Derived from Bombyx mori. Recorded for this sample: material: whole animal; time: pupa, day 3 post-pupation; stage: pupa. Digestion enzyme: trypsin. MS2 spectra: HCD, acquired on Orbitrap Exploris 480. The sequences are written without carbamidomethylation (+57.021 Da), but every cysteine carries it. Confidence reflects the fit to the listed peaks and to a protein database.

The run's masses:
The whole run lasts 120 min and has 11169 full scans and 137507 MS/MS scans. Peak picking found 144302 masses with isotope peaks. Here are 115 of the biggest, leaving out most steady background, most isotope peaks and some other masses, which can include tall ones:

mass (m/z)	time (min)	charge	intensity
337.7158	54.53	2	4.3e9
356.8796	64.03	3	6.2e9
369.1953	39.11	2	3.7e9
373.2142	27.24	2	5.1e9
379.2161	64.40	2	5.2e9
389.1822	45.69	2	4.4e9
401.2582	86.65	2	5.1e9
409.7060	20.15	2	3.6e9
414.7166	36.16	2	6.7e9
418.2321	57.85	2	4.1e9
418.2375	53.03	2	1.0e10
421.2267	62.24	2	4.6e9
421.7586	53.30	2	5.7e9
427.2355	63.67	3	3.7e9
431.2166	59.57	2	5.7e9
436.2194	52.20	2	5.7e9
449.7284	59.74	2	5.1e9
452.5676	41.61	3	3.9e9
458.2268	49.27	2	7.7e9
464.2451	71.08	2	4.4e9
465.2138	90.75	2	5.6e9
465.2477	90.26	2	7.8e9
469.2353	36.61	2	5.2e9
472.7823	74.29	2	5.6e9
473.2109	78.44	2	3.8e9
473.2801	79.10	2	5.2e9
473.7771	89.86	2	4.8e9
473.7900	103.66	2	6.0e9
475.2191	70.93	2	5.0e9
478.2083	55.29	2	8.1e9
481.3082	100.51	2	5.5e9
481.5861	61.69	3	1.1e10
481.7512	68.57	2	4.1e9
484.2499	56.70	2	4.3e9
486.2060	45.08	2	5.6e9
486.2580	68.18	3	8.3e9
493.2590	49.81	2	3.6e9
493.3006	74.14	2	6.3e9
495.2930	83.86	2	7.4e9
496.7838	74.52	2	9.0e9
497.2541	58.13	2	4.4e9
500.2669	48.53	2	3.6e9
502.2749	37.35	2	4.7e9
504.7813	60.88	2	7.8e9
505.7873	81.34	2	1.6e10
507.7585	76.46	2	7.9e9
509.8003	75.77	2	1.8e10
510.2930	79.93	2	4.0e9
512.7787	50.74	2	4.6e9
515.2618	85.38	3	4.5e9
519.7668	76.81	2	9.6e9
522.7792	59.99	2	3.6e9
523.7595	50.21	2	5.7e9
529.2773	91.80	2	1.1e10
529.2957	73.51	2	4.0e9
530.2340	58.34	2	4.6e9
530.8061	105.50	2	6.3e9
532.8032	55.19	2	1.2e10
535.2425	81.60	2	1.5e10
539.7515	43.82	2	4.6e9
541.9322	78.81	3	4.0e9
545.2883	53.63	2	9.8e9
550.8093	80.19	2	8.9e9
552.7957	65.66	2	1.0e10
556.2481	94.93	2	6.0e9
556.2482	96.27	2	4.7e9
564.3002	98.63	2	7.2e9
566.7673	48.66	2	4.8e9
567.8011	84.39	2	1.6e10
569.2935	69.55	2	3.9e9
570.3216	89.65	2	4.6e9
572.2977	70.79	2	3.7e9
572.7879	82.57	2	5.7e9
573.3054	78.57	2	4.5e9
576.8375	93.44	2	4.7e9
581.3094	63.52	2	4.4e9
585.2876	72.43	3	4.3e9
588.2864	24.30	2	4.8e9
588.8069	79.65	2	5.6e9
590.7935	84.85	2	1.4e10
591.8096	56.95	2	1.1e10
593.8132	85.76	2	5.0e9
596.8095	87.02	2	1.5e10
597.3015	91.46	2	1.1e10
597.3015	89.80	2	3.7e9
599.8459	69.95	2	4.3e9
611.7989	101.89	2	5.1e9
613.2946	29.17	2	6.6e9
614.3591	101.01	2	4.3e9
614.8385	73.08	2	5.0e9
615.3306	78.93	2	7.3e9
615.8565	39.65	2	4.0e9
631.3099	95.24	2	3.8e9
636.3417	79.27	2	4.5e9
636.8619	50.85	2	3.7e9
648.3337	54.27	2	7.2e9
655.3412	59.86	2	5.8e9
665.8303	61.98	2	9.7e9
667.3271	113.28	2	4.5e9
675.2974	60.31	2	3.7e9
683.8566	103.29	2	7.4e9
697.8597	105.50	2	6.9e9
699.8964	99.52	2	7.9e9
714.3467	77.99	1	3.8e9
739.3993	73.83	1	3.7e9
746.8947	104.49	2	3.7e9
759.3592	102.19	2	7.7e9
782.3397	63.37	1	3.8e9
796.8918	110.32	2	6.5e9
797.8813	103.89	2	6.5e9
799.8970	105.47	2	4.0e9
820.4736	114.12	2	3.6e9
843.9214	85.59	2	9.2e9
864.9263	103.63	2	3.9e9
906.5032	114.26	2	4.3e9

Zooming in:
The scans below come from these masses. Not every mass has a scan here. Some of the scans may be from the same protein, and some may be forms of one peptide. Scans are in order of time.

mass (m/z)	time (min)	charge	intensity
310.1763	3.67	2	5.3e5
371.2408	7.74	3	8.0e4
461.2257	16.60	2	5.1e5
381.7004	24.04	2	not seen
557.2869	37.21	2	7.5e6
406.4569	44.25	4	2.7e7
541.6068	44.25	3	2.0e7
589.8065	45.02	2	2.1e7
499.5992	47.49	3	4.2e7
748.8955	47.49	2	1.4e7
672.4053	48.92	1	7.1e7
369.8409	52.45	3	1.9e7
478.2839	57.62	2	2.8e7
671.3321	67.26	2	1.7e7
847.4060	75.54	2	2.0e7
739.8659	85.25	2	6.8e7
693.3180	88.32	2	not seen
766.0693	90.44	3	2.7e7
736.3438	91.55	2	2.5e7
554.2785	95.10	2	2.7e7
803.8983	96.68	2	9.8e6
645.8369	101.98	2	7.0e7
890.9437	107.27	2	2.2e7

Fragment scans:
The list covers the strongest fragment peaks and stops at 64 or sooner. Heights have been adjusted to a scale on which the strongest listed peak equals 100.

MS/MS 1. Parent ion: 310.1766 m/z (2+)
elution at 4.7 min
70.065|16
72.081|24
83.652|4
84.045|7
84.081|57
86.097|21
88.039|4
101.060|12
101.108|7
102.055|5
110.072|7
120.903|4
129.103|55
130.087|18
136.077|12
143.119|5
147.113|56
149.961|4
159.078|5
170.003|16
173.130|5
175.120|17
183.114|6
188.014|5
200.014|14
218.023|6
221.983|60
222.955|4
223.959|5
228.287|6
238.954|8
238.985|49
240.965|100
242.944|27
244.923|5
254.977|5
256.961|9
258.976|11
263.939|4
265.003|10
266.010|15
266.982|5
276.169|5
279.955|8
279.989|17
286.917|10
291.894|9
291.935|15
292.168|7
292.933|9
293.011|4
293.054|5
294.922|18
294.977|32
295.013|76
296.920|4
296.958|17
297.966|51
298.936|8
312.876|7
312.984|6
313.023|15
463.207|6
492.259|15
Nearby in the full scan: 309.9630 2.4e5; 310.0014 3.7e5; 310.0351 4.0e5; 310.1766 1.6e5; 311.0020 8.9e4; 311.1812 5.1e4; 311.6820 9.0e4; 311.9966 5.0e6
Matched peaks: none
Best candidate: not identified

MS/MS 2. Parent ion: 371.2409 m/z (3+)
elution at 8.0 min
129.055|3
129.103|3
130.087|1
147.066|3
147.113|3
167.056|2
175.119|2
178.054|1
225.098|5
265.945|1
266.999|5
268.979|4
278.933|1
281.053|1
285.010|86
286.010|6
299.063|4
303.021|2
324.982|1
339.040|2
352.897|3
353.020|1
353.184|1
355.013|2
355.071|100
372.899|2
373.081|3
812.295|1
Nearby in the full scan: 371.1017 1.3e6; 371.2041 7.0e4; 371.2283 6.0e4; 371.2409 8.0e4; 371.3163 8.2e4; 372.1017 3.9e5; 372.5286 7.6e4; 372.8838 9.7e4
Matched peaks: none
Best candidate: unidentified

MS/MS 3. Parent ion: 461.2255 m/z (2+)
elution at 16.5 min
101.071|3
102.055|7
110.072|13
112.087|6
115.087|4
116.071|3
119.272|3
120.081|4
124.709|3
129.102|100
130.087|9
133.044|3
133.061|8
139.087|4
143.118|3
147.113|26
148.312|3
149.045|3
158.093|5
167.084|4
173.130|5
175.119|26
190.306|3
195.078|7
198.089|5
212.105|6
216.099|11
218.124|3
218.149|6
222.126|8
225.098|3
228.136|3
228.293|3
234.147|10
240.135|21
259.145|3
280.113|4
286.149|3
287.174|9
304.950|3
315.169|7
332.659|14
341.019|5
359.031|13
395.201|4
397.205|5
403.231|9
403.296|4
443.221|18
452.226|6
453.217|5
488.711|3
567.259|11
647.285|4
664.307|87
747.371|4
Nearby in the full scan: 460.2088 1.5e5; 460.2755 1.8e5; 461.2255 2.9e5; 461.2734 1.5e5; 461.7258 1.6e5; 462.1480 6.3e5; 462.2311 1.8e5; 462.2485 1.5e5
Matched peaks: none
Best candidate: no peptide assigned

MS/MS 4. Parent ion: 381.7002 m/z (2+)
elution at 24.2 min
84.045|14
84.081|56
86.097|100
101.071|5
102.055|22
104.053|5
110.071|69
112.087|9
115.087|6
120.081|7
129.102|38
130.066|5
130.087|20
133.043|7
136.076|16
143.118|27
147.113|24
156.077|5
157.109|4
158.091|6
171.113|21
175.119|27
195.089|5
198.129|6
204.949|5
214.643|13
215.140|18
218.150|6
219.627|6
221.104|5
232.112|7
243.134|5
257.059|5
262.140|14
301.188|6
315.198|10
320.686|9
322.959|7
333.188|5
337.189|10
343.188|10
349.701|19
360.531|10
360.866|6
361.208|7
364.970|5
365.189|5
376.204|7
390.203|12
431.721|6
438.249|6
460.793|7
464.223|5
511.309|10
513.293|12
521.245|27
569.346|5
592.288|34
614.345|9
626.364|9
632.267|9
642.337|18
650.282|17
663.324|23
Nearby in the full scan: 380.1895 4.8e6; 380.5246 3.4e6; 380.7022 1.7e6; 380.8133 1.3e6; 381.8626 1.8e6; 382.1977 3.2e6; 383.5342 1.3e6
Matched peaks:
- 175.119: y1 +R
- 333.188: y3 +SA
- 464.223: y4 +M
- 521.245: y5 +G
- 592.288: y6 +A
- 663.324: y7 +A
- 171.113: b2 +VA
- 157.109: y1-H2O
- 158.091: y1-NH3
- 143.118: a2
- 104.053: M immonium
- 112.087: R-NH3 immonium
Best candidate: VAAGMSAR
Estimated probability: 99%
Next best: -
Protein: Vesicle transport v-SNARE N-terminal domain-containing protein (101735547, A0A8R2G8G9)

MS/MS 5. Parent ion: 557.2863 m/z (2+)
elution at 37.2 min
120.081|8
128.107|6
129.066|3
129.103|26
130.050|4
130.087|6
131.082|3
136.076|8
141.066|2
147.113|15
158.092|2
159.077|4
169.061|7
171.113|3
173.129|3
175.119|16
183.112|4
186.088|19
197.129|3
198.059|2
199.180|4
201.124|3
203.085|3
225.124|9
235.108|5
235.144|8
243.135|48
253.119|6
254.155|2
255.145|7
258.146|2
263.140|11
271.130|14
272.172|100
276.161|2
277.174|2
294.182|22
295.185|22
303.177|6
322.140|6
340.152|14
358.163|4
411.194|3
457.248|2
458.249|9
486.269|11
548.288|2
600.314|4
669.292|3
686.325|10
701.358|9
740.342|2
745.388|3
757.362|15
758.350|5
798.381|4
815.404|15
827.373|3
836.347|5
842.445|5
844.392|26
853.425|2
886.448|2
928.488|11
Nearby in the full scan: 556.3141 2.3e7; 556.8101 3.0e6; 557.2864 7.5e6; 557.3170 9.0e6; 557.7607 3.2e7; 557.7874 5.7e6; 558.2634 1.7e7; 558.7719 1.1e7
Matched peaks:
- 175.119: y1 +R
- 486.269: y4 +PVD
- 600.314: y5 +N
- 701.358: y6 +T
- 815.404: y7 +N
- 928.488: y8 +I
- 186.088: b2 +GQ
- 798.381: y7-NH3
- 169.061: b2-NH3
- 158.092: a2
- 548.288: precursor-H2O++
Best candidate: GQINTNPVDR
Estimated probability: 98%
Next best: -
Protein: Aminopeptidase (100127099, A0A8R2C9Y8)

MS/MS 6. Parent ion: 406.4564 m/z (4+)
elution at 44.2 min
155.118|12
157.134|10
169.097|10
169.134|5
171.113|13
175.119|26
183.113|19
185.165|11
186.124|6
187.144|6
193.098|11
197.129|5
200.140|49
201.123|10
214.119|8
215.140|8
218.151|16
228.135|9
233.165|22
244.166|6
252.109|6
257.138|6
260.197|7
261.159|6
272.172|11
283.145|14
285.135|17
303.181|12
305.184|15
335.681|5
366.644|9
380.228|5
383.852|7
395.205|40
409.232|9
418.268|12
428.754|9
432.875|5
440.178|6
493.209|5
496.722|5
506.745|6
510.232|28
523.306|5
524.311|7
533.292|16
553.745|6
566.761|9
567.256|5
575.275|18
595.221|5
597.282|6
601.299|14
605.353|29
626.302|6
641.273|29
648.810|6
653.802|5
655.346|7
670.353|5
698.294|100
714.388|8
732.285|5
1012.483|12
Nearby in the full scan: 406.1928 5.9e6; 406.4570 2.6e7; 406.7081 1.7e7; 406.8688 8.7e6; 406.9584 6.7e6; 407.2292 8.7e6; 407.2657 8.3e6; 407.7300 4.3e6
Matched peaks:
- 218.151: y2 +AK
- 305.184: y3 +S
- 418.268: y4 +L
- 533.292: y5 +D
- 670.353: y6 +H
- 335.681: y6++
- 1012.483: y9 +NNN
- 506.745: y9++
- 575.275: y10++ +H
- 383.852: y10+++
- 648.810: y11++ +F
- 432.875: y11+++
- 214.119: b2 +VN
- 200.140: y2-H2O
- 201.123: y2-NH3
- 566.761: y10-NH3++
- 186.124: a2
Best candidate: VNLFHNNNHDLSAK
Estimated probability: 99%
Next best: -
Protein: Attacin (Q26431)

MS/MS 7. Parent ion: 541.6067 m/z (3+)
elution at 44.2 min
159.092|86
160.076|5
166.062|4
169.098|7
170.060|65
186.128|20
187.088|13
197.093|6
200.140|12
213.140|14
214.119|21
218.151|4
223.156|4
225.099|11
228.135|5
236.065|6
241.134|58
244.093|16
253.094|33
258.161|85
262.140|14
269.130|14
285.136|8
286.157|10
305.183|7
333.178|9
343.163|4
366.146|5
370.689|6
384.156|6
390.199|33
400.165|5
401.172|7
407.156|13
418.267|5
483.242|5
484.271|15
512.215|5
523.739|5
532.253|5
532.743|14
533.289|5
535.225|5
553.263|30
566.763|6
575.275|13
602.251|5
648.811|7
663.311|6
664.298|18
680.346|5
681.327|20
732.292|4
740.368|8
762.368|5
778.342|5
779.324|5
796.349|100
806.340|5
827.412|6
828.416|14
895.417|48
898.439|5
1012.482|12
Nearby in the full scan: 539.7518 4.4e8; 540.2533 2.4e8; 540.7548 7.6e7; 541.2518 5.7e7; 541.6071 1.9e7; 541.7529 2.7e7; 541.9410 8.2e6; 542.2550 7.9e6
Same neutral mass as scan 6, in a different charge state and at about the same time. The peaks in common include that scan's b2, y2, y3, y4, y5, y9, y10++ and y11++.
Matched peaks:
- 218.151: y2 +AK
- 305.183: y3 +S
- 418.267: y4 +L
- 533.289: y5 +D
- 898.439: y8 +NNH
- 1012.482: y9 +N
- 575.275: y10++ +H
- 648.811: y11++ +F
- 762.368: y13++ +NL
- 214.119: b2 +VN
- 200.140: y2-H2O
- 566.763: y10-NH3++
- 197.093: b2-NH3
Best candidate: VNLFHNNNHDLSAK
Estimated probability: 90%
Next best: -
Protein: Attacin (Q26431)

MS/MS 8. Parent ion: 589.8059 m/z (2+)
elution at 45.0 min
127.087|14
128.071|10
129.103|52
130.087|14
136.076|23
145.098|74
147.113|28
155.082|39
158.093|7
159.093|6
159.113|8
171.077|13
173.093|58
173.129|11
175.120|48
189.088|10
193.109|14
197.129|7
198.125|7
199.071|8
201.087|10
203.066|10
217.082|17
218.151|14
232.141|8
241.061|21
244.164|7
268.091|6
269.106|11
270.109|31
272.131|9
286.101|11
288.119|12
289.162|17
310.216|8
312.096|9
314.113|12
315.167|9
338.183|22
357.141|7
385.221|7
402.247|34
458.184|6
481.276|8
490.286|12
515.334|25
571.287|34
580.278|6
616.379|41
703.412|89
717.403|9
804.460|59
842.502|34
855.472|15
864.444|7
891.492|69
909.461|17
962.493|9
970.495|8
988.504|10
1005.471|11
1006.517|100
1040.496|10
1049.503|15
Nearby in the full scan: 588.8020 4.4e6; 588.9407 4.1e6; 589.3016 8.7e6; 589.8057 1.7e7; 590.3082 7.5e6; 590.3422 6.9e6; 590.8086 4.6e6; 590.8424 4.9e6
Matched peaks:
- 175.120: y1 +R
- 289.162: y2 +N
- 402.247: y3 +L
- 515.334: y4 +I
- 616.379: y5 +T
- 703.412: y6 +S
- 804.460: y7 +T
- 891.492: y8 +S
- 1006.517: y9 +D
- 173.093: b2 +AT
- 288.119: b3 +D
- 158.093: y1-NH3
- 385.221: y3-NH3
- 988.504: y9-H2O
- 155.082: b2-H2O
- 270.109: b3-H2O
- 357.141: b4-H2O
- 458.184: b5-H2O
- 145.098: a2
- 171.077: int(ST-H2O)
- 189.088: int(ST)
- 199.071: int(TD-H2O)
- 203.066: int(DS)
- 217.082: int(TD)
Best candidate: ATDSTSTILNR
Estimated probability: 99%
Next best: -
Protein: Aminopeptidase (100127099, A0A8R2C9Y8)

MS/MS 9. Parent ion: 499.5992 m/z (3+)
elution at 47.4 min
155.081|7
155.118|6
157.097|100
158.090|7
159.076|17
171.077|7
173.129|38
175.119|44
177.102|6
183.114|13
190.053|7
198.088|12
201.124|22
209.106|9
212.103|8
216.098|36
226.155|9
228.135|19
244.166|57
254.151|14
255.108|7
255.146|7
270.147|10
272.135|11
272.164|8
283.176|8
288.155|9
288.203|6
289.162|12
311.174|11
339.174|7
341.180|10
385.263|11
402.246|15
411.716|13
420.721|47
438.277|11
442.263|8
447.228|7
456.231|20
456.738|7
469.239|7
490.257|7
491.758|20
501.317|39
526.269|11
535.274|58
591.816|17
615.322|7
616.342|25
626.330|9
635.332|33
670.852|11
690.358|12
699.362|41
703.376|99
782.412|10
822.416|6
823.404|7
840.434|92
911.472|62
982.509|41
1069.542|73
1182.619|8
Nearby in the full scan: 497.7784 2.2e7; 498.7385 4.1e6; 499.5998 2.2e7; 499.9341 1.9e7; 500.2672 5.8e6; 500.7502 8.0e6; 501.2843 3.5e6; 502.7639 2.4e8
Matched peaks:
- 175.119: y1 +R
- 289.162: y2 +N
- 402.246: y3 +I
- 501.317: y4 +V
- 616.342: y5 +D
- 703.376: y6 +S
- 840.434: y7 +H
- 420.721: y7++
- 911.472: y8 +A
- 982.509: y9 +A
- 491.758: y9++
- 1069.542: y10 +S
- 535.274: y10++
- 1182.619: y11 +L
- 591.816: y11++
- 635.332: y12++ +S
- 670.852: y13++ +A
- 699.362: y14++ +G
- 157.097: b2 +VG
- 228.135: b3 +A
- 272.135: y2-NH3
- 822.416: y7-H2O
- 823.404: y7-NH3
- 411.716: y7-H2O++
- 526.269: y10-H2O++
- 626.330: y12-H2O++
- 690.358: y14-H2O++
- 159.076: int(AS)
- 173.129: int(SL-CO)
- 183.114: int(SL-H2O)
- 198.088: int(GAS-H2O)
- 201.124: int(SL)
- 209.106: int(AH)
- 216.098: int(GAS)
- 254.151: int(ASL-H2O)
- 270.147: int(SLS-H2O)
- 272.164: int(ASL)
- 288.155: int(SLS)
Best candidate: VGASLSAAHSDVINR
Estimated probability: 99%
Next best: -
Protein: Attacin (Q26431)

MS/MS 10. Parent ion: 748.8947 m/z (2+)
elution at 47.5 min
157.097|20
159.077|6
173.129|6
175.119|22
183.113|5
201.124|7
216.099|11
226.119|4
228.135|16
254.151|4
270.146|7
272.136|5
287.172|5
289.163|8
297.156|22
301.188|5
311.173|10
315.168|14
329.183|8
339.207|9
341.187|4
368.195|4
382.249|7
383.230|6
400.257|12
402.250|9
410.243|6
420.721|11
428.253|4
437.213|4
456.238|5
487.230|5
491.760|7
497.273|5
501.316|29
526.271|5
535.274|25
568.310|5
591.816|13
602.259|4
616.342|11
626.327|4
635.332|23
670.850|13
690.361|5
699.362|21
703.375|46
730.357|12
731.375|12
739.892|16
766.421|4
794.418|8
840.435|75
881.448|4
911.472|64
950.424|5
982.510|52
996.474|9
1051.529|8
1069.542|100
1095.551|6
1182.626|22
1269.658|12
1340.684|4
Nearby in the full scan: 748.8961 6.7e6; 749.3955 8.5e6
Same neutral mass as scan 9, in a different charge state and at about the same time. The peaks in common include that scan's y9++, y10, y10++, y11, y11++, y12++, y13++ and y14++.
Matched peaks:
- 175.119: y1 +R
- 289.163: y2 +N
- 402.250: y3 +I
- 501.316: y4 +V
- 616.342: y5 +D
- 703.375: y6 +S
- 840.435: y7 +H
- 420.721: y7++
- 911.472: y8 +A
- 456.238: y8++
- 982.510: y9 +A
- 491.760: y9++
- 1069.542: y10 +S
- 535.274: y10++
- 1182.626: y11 +L
- 591.816: y11++
- 1269.658: y12 +S
- 635.332: y12++
- 1340.684: y13 +A
- 670.850: y13++
- 699.362: y14++ +G
- 157.097: b2 +VG
- 228.135: b3 +A
- 315.168: b4 +S
- 428.253: b5 +L
- 794.418: b9
- 881.448: b10 +S
- 996.474: b11 +D
- 1095.551: b12 +V
- 272.136: y2-NH3
- 1051.529: y10-H2O
- 526.271: y10-H2O++
- 626.327: y12-H2O++
- 690.361: y14-H2O++
- 297.156: b4-H2O
- 410.243: b5-H2O
- 497.273: b6-H2O
- 568.310: b7-H2O
- 287.172: a4
- 400.257: a5
- 766.421: a9
- 739.892: precursor-H2O++
- 159.077: int(AS)
- 173.129: int(SL-CO)
- 183.113: int(SL-H2O)
- 201.124: int(SL)
- 216.099: int(GAS)
- 329.183: int(GASL)
Best candidate: VGASLSAAHSDVINR
Estimated probability: 99%
Next best: -
Protein: Attacin (Q26431)

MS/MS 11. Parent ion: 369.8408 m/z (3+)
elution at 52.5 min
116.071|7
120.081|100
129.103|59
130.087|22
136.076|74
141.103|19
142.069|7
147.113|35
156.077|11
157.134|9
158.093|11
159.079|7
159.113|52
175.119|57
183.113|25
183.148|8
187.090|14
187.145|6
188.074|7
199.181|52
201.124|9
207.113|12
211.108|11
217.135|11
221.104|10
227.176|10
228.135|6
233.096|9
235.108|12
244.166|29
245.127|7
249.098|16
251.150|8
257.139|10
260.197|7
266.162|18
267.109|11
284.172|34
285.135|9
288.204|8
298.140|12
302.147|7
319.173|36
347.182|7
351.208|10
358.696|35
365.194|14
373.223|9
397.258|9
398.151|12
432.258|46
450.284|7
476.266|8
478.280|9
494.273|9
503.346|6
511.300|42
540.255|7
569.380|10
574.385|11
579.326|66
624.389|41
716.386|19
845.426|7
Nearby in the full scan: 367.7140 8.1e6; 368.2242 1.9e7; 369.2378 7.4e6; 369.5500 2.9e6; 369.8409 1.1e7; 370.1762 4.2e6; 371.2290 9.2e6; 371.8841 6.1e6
Matched peaks:
- 175.119: y1 +R
- 319.173: y3 +GS
- 432.258: y4 +L
- 579.326: y5 +F
- 716.386: y6 +H
- 358.696: y6++
- 845.426: y7 +E
- 158.093: y1-NH3
- 245.127: y2-NH3
- 302.147: y3-NH3
- 398.151: int(MEH)
- 120.081: F immonium
Best candidate: MMEHFLGSR
Estimated probability: 99%
Next best: -
Protein: Aminopeptidase (100127099, A0A8R2C9Y8)

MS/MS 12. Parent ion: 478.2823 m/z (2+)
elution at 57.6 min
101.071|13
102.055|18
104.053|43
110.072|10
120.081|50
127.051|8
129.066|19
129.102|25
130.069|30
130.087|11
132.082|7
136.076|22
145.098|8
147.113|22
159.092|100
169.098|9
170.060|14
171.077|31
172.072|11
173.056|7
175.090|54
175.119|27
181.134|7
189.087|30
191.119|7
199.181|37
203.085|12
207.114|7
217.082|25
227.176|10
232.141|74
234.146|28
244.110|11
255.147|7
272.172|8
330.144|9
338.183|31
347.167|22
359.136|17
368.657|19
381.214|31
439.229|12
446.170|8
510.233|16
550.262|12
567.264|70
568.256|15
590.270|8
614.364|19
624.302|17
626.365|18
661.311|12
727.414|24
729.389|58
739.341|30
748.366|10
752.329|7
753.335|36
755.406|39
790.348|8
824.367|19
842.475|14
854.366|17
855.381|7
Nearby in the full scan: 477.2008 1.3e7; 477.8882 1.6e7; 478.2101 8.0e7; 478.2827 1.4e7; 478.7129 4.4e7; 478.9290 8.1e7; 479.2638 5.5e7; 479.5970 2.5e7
Matched peaks:
- 175.119: y1 +R
- 272.172: y2 +P
- 614.364: y5 +TIQ
- 729.389: y6 +D
- 842.475: y7 +L
- 227.176: b2 +LL
- 255.147: y2-NH3
- 199.181: a2
- 101.071: Q immonium
Best candidate: LLDTIQPR
Estimated probability: 90%
Next best: -
Protein: Aminopeptidase (100127099, A0A8R2C9Y8)

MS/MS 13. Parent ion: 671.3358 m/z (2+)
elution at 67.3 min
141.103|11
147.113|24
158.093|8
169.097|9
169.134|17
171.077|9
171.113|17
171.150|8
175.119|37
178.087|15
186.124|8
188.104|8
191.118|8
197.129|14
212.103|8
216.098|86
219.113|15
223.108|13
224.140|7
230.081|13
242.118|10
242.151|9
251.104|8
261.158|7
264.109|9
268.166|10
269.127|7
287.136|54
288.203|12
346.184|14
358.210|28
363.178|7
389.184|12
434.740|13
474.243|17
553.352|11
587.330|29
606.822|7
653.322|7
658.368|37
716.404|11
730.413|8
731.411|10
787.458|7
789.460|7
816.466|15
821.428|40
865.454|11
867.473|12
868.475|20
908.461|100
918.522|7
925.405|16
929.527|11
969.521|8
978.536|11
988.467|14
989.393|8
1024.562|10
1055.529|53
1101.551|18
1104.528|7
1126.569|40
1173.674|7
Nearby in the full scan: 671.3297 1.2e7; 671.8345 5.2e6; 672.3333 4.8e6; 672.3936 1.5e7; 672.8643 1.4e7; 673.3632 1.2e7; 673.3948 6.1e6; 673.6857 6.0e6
Matched peaks:
- 175.119: y1 +R
- 346.184: y3 +GN
- 474.243: y4 +Q
- 587.330: y5 +L
- 658.368: y6 +A
- 821.428: y7 +Y
- 908.461: y8 +S
- 1055.529: y9 +F
- 1126.569: y10 +A
- 216.098: b2 +TN
- 287.136: b3 +A
- 158.093: y1-NH3
- 269.127: b3-H2O
- 188.104: a2
- 191.118: int(AF-CO)
- 219.113: int(AF)
- 223.108: int(SY-CO)
- 242.151: int(LQ)
- 251.104: int(SY)
Best candidate: TNAFSYALQGNR
Estimated probability: 90%
Next best: -
Protein: Aminopeptidase (100127099, A0A8R2C9Y8)

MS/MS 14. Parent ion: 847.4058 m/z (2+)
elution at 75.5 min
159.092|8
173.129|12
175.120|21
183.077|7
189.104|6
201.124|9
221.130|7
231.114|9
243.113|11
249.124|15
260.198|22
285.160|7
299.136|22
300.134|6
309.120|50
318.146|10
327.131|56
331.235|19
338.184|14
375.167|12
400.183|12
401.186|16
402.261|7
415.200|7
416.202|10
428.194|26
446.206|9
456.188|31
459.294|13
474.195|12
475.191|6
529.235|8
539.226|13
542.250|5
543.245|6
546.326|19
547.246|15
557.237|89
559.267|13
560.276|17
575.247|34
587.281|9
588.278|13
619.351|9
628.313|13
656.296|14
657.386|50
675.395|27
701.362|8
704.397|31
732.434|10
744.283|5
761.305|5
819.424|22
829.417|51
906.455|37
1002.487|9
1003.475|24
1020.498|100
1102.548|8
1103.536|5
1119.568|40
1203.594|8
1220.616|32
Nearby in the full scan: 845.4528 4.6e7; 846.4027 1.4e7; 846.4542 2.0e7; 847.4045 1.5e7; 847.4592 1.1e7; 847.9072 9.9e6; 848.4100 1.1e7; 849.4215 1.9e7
Matched peaks:
- 260.198: y2 +LK
- 331.235: y3 +A
- 459.294: y5 +GA
- 546.326: y6 +S
- 704.397: y8 +GT
- 819.424: y9 +D
- 906.455: y10 +S
- 1020.498: y11 +N
- 1119.568: y12 +V
- 1220.616: y13 +T
- 183.077: b2 +[Gln->pyro-Glu]-QA
- 327.131: b4 +GS
- 474.195: b5 +F
- 575.247: b6 +T
- 1002.487: y11-H2O
- 1003.475: y11-NH3
- 1102.548: y12-NH3
- 1203.594: y13-NH3
- 309.120: b4-H2O
- 456.188: b5-H2O
- 557.237: b6-H2O
- 299.136: a4
- 446.206: a5
- 173.129: int(TV-CO)
- 201.124: int(TV)
- 221.130: int(FT-CO)
- 231.114: int(FT-H2O)
- 249.124: int(FT)
Best candidate: [Gln->pyro-Glu]-QAGSFTVNSDGTSGAALK
Estimated probability: 99%
Next best: -
Protein: Attacin (Q26431)

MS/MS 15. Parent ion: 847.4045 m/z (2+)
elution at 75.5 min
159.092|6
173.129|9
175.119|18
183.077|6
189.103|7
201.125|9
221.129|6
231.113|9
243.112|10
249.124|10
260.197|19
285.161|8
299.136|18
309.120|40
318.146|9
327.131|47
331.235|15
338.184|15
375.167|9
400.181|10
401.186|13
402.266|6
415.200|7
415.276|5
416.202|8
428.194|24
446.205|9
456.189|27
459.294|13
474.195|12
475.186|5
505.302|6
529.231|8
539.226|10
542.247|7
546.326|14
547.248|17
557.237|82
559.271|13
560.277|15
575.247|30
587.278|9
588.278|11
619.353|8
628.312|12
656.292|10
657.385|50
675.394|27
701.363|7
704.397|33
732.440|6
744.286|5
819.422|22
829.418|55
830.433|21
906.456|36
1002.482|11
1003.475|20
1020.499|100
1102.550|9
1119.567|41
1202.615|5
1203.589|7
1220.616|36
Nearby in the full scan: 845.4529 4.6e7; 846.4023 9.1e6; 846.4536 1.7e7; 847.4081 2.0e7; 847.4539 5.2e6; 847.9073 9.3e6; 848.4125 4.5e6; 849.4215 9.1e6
Same precursor as scan 14 and at about the same time. Shared peaks include scan 14's y5, y6, y8, y9, y10, y11, y12 and y13.
Matched peaks:
- 260.197: y2 +LK
- 331.235: y3 +A
- 459.294: y5 +GA
- 546.326: y6 +S
- 704.397: y8 +GT
- 819.422: y9 +D
- 906.456: y10 +S
- 1020.499: y11 +N
- 1119.567: y12 +V
- 1220.616: y13 +T
- 183.077: b2 +[Gln->pyro-Glu]-QA
- 327.131: b4 +GS
- 474.195: b5 +F
- 575.247: b6 +T
- 1002.482: y11-H2O
- 1003.475: y11-NH3
- 1102.550: y12-NH3
- 1202.615: y13-H2O
- 1203.589: y13-NH3
- 309.120: b4-H2O
- 456.189: b5-H2O
- 557.237: b6-H2O
- 299.136: a4
- 446.205: a5
- 173.129: int(TV-CO)
- 201.125: int(TV)
- 221.129: int(FT-CO)
- 231.113: int(FT-H2O)
- 249.124: int(FT)
Best candidate: [Gln->pyro-Glu]-QAGSFTVNSDGTSGAALK
Estimated probability: 99%
Next best: -
Protein: Attacin (Q26431)

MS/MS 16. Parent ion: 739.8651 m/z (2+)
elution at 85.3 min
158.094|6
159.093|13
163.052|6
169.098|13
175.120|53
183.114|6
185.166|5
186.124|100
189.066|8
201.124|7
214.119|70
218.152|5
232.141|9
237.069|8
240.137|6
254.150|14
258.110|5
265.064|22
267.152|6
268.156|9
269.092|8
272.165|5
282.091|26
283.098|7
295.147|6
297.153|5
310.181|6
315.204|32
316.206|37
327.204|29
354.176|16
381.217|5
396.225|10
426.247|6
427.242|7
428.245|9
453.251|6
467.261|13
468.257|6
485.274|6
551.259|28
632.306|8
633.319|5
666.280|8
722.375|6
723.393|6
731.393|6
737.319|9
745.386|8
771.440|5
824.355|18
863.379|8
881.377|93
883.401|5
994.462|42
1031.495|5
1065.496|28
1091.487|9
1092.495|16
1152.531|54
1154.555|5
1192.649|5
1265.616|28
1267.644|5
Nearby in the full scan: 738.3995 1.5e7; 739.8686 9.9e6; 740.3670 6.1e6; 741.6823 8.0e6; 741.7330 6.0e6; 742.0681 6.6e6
Matched peaks:
- 175.120: y1 +R
- 551.259: y4 +FND
- 666.280: y5 +D
- 737.319: y6 +A
- 824.355: y7 +S
- 881.377: y8 +G
- 994.462: y9 +I
- 1065.496: y10 +A
- 1152.531: y11 +S
- 1265.616: y12 +L
- 214.119: b2 +NV
- 327.204: b3 +L
- 485.274: b5 +SA
- 158.094: y1-NH3
- 310.181: b3-NH3
- 396.225: b4-H2O
- 467.261: b5-H2O
- 186.124: a2
- 183.114: int(LS-H2O)
- 201.124: int(LS)
Best candidate: NVLSAIGSADFNDR
Estimated probability: 99%
Next best: -
Protein: Attacin (Q26431)

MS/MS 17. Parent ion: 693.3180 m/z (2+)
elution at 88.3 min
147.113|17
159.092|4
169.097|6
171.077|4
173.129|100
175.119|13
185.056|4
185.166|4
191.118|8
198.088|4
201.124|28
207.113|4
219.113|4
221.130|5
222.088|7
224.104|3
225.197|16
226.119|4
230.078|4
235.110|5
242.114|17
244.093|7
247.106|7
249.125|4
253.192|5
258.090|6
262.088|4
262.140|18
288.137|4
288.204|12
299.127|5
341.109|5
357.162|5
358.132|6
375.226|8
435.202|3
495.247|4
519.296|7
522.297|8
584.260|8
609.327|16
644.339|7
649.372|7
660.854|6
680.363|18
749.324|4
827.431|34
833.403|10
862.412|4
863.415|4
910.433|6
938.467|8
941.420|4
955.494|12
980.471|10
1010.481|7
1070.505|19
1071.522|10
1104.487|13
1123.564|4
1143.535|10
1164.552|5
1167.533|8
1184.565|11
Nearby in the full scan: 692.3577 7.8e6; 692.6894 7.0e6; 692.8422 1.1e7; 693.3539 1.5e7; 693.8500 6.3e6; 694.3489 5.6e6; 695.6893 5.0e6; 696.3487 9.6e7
Matched peaks:
- 147.113: y1 +K
- 519.296: y4 +PQF
- 910.433: y7 +FDE
- 1167.533: y9 +PC
- 584.260: y9++
- 219.113: b2 +AF
- 191.118: a2
Best candidate: AFPCFDEPQFK
Estimated probability: 30%
Next best: -
Protein: Aminopeptidase (100127099, A0A8R2C9Y8), if the peptide is right
Probable co-eluting peptide: SLNNQFASFIDK (2+, m/z 692.35): b2 201.124, y2 262.140, y3 375.226, y4 522.297, y5 609.327, y6 680.363, y7 827.431, b8 862.412, y8 955.494

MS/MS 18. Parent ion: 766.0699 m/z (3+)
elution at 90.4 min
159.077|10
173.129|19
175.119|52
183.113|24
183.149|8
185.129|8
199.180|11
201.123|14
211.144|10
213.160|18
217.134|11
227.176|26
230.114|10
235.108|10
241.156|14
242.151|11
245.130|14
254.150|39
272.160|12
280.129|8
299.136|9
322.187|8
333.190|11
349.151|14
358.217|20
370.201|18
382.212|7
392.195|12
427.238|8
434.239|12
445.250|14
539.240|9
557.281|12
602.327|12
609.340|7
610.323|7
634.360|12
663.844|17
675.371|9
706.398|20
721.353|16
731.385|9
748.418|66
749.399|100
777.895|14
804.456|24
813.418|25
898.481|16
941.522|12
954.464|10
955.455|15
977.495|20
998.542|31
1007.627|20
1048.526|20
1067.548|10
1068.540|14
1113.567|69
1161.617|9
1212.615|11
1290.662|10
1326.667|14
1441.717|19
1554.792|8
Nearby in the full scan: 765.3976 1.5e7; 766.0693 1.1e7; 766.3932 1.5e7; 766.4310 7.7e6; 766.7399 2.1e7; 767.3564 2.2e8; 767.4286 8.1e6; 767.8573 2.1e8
Matched peaks:
- 175.119: y1 +R
- 333.190: y3 +GT
- 434.239: y4 +T
- 634.360: y6 +SL
- 804.456: y8 +GL
- 941.522: y9 +H
- 998.542: y10 +G
- 1113.567: y11 +N[Deamidated]
- 557.281: y11++
- 1212.615: y12 +V
- 1326.667: y13 +N
- 663.844: y13++
- 1441.717: y14 +D
- 721.353: y14++
- 1554.792: y15 +L
- 777.895: y15++
- 813.418: y16++ +A
- 898.481: y18++ +GL
- 977.495: y20++ +SA
- 1048.526: y22++ +AA
- 201.123: b2 +LS
- 272.160: b3 +A
- 183.113: b2-H2O
- 254.150: b3-H2O
- 1067.548: b12-NH3
- 173.129: a2
- 159.077: int(SA)
- 185.129: int(LA)
- 230.114: int(SAA)
- 242.151: int(AGL)
Best candidate: LSAASAGLALDNVN[Deamidated]GHGLSLTGTR
Estimated probability: 99%
Next best: -
Protein: Attacin (Q26431)

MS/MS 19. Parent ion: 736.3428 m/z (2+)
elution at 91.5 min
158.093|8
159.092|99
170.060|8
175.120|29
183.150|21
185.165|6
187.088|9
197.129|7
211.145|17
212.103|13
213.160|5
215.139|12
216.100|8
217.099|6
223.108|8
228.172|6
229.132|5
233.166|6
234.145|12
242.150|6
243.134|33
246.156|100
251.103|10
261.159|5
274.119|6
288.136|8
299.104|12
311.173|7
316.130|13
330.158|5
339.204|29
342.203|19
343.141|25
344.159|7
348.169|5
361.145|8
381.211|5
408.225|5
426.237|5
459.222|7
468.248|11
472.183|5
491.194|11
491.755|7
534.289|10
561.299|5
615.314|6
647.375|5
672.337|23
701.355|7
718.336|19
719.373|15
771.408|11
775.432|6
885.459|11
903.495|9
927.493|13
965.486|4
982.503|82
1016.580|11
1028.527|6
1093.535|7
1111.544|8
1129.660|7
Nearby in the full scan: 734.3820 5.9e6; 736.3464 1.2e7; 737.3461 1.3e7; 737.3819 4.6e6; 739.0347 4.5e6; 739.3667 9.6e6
Matched peaks:
- 234.145: y2 +SK
- 381.211: y3 +F
- 468.248: y4 +S
- 615.314: y5 +F
- 672.337: y6 +G
- 771.408: y7 +V
- 885.459: y8 +N
- 982.503: y9 +P
- 491.755: y9++
- 1111.544: y10 +E
- 965.486: y9-NH3
- 1093.535: y10-H2O
- 343.141: b3-H2O
- 472.183: b4-H2O
- 311.173: int(PNV)
- 159.092: W immonium
Best candidate: SSWEPNVGFSFSK
Estimated probability: 90%
Next best: -
Protein: Attacin (Q26431)

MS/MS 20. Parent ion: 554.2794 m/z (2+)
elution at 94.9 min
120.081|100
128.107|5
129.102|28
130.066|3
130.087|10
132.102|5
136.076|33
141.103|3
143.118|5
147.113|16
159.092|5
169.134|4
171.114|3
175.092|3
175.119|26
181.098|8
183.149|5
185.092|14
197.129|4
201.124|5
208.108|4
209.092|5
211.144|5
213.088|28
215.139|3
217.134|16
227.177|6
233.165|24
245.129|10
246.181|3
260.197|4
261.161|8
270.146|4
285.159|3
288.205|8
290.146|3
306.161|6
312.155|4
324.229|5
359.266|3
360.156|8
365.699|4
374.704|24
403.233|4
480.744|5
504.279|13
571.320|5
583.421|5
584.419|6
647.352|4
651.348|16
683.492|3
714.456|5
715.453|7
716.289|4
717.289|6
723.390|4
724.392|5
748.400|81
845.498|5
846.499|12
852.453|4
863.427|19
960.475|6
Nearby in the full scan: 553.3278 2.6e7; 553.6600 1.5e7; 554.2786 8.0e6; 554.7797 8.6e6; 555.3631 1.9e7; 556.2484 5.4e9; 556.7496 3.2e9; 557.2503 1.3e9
Matched peaks:
- 175.119: y1 +R
- 290.146: y2 +D
- 403.233: y3 +I
- 504.279: y4 +T
- 651.348: y5 +F
- 748.400: y6 +P
- 374.704: y6++
- 863.427: y7 +D
- 960.475: y8 +P
- 480.744: y8++
- 245.129: b2 +FP
- 360.156: b3 +D
- 365.699: y6-H2O++
- 217.134: a2
- 185.092: int(PD-CO)
- 197.129: int(TI-H2O)
- 213.088: int(PD)
- 215.139: int(TI)
- 120.081: F immonium
Best candidate: FPDPFTIDR
Estimated probability: 99%
Next best: -
Protein: Aminopeptidase (100127099, A0A8R2C9Y8)

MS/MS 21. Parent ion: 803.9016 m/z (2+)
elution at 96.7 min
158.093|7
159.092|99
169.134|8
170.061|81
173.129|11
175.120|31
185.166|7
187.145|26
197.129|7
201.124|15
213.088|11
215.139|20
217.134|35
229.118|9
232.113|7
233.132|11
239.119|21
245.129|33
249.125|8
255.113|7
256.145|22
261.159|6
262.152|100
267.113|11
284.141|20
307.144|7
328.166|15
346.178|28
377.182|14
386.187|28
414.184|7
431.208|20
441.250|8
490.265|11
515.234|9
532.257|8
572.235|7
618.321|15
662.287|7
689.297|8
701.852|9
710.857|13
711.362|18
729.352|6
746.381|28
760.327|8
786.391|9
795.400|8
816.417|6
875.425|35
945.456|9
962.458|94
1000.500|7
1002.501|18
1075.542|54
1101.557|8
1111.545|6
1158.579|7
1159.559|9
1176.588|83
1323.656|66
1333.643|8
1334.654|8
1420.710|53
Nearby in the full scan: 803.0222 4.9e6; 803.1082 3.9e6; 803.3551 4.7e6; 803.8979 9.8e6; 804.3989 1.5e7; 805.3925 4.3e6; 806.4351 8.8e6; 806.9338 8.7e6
Matched peaks:
- 175.120: y1 +R
- 262.152: y2 +S
- 377.182: y3 +D
- 490.265: y4 +L
- 618.321: y5 +Q
- 746.381: y6 +Q
- 875.425: y7 +E
- 962.458: y8 +S
- 1075.542: y9 +L
- 1176.588: y10 +T
- 1323.656: y11 +F
- 1420.710: y12 +P
- 710.857: y12++
- 284.141: b2 +WP
- 431.208: b3 +F
- 532.257: b4 +T
- 158.093: y1-NH3
- 729.352: y6-NH3
- 1158.579: y10-H2O
- 1159.559: y10-NH3
- 701.852: y12-H2O++
- 256.145: a2
- 173.129: int(LS-CO)
- 187.145: int(TL-CO)
- 197.129: int(TL-H2O)
- 201.124: int(LS)
- 215.139: int(TL)
- 217.134: int(PF-CO)
- 229.118: int(LD)
- 245.129: int(PF)
- 249.125: int(FT)
- 328.166: int(PFT-H2O)
- 346.178: int(PFT)
- 159.092: W immonium
- 711.362: y12++ isotope
Best candidate: WPFTLSEQQLDSR
Estimated probability: 99%
Next best: -
Protein: Sorting nexin-27 (A0A8R1WGC6)

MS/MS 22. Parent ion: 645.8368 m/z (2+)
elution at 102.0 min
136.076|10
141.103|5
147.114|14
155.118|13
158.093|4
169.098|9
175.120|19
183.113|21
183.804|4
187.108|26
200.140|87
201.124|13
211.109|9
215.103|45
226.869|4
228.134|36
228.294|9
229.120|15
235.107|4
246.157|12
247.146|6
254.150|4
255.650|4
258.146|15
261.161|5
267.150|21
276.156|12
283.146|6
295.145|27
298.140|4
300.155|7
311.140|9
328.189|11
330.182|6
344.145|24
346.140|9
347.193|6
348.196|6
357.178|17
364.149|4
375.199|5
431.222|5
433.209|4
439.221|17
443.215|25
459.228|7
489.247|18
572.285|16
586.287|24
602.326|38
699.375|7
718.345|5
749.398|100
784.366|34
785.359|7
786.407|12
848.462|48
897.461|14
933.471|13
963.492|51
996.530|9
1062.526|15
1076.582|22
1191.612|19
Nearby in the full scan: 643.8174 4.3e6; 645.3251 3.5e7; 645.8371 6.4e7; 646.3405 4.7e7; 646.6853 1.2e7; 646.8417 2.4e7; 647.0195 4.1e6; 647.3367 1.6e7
Matched peaks:
- 175.120: y1 +R
- 246.157: y2 +A
- 375.199: y3 +E
- 489.247: y4 +N
- 602.326: y5 +L
- 749.398: y6 +F
- 848.462: y7 +V
- 963.492: y8 +D
- 1076.582: y9 +L
- 1191.612: y10 +D
- 215.103: b2 +VD
- 328.189: b3 +L
- 443.215: b4 +D
- 158.093: y1-NH3
- 187.108: a2
- 200.140: int(LN-CO)
- 201.124: int(DL-CO)
- 228.134: int(LN)
- 229.120: int(DL)
- 247.146: int(VF)
- 261.161: int(FL)
- 344.145: int(DLD)
- 357.178: int(LNE)
Best candidate: VDLDVFLNEAR
Estimated probability: 99%
Next best: -
Protein: Aminopeptidase (100127099, A0A8R2C9Y8)

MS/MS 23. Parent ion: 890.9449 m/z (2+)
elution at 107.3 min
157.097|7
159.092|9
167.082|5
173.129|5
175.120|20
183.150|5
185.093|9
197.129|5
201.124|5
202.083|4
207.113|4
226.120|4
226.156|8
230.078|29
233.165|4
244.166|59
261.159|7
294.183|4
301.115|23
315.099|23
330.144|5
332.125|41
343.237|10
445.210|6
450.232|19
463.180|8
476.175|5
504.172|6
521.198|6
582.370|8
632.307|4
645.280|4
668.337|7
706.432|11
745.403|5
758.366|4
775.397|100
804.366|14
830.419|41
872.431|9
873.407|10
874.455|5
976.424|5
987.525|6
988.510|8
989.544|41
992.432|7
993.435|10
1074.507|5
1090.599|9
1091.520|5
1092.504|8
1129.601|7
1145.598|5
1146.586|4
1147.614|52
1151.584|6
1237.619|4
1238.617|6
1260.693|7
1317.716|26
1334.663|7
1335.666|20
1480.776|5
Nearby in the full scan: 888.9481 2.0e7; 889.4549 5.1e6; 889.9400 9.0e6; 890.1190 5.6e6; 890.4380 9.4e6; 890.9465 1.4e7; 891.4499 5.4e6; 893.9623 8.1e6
Matched peaks:
- 175.120: y1 +R
- 706.432: y6
- 989.544: y9 +PAD
- 1090.599: y10 +T
- 1147.614: y11 +G
- 1260.693: y12 +I
- 1317.716: y13 +G
- 1480.776: y14 +Y
- 230.078: b2 +DN
- 301.115: b3 +A
- 521.198: b5 +YG
- 1129.601: y11-H2O
- 504.172: b5-NH3
- 202.083: a2
Best candidate: DNAYGIGTPADLYAALR
Estimated probability: 99%
Next best: -
Protein: Aminopeptidase (100127099, A0A8R2C9Y8)

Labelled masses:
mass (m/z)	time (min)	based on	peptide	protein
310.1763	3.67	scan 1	no label	-
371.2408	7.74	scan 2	no label	-
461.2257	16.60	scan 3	no label	-
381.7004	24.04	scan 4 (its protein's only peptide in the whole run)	VAAGMSAR	Vesicle transport v-SNARE N-terminal domain-containing protein (A0A8R2G8G9) (rests on one peptide)
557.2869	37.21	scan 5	GQINTNPVDR	Aminopeptidase (A0A8R2C9Y8)
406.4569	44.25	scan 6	VNLFHNNNHDLSAK	Attacin (Q26431)
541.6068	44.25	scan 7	VNLFHNNNHDLSAK	Attacin (Q26431)
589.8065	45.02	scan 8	ATDSTSTILNR	Aminopeptidase (A0A8R2C9Y8)
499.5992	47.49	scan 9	VGASLSAAHSDVINR	Attacin (Q26431)
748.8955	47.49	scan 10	VGASLSAAHSDVINR	Attacin (Q26431)
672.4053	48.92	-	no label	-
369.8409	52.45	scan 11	MMEHFLGSR	Aminopeptidase (A0A8R2C9Y8)
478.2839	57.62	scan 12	LLDTIQPR	Aminopeptidase (A0A8R2C9Y8)
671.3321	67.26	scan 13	TNAFSYALQGNR	Aminopeptidase (A0A8R2C9Y8)
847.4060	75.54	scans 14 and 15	[Gln->pyro-Glu]-QAGSFTVNSDGTSGAALK	Attacin (Q26431)
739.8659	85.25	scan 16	NVLSAIGSADFNDR	Attacin (Q26431)
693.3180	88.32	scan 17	AFPCFDEPQFK (only a guess)	Aminopeptidase (A0A8R2C9Y8), if the peptide is right
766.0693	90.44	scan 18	LSAASAGLALDNVN[Deamidated]GHGLSLTGTR	Attacin (Q26431)
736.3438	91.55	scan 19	SSWEPNVGFSFSK	Attacin (Q26431)
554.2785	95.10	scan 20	FPDPFTIDR	Aminopeptidase (A0A8R2C9Y8)
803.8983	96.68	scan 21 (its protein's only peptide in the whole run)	WPFTLSEQQLDSR	Sorting nexin-27 (A0A8R1WGC6) (rests on one peptide)
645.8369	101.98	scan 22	VDLDVFLNEAR	Aminopeptidase (A0A8R2C9Y8)
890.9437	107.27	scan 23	DNAYGIGTPADLYAALR	Aminopeptidase (A0A8R2C9Y8)

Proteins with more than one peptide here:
- Scans 5, 8, 11, 12, 13, 20, 22 and 23: 8 peptides of Aminopeptidase (100127099, A0A8R2C9Y8). These scans cover residues 45-52, 56-66, 111-119, 145-154, 449-457, 469-485, 706-716 and 822-833 of its 949 residues. Scan 17 may belong here too.
- Scans 6, 7, 9, 10, 14, 15, 16, 18 and 19: 6 peptides of Attacin (Q26431). These scans cover residues 27-44, 53-66, 69-92, 106-119, 151-165 and 200-212 of its 214 residues.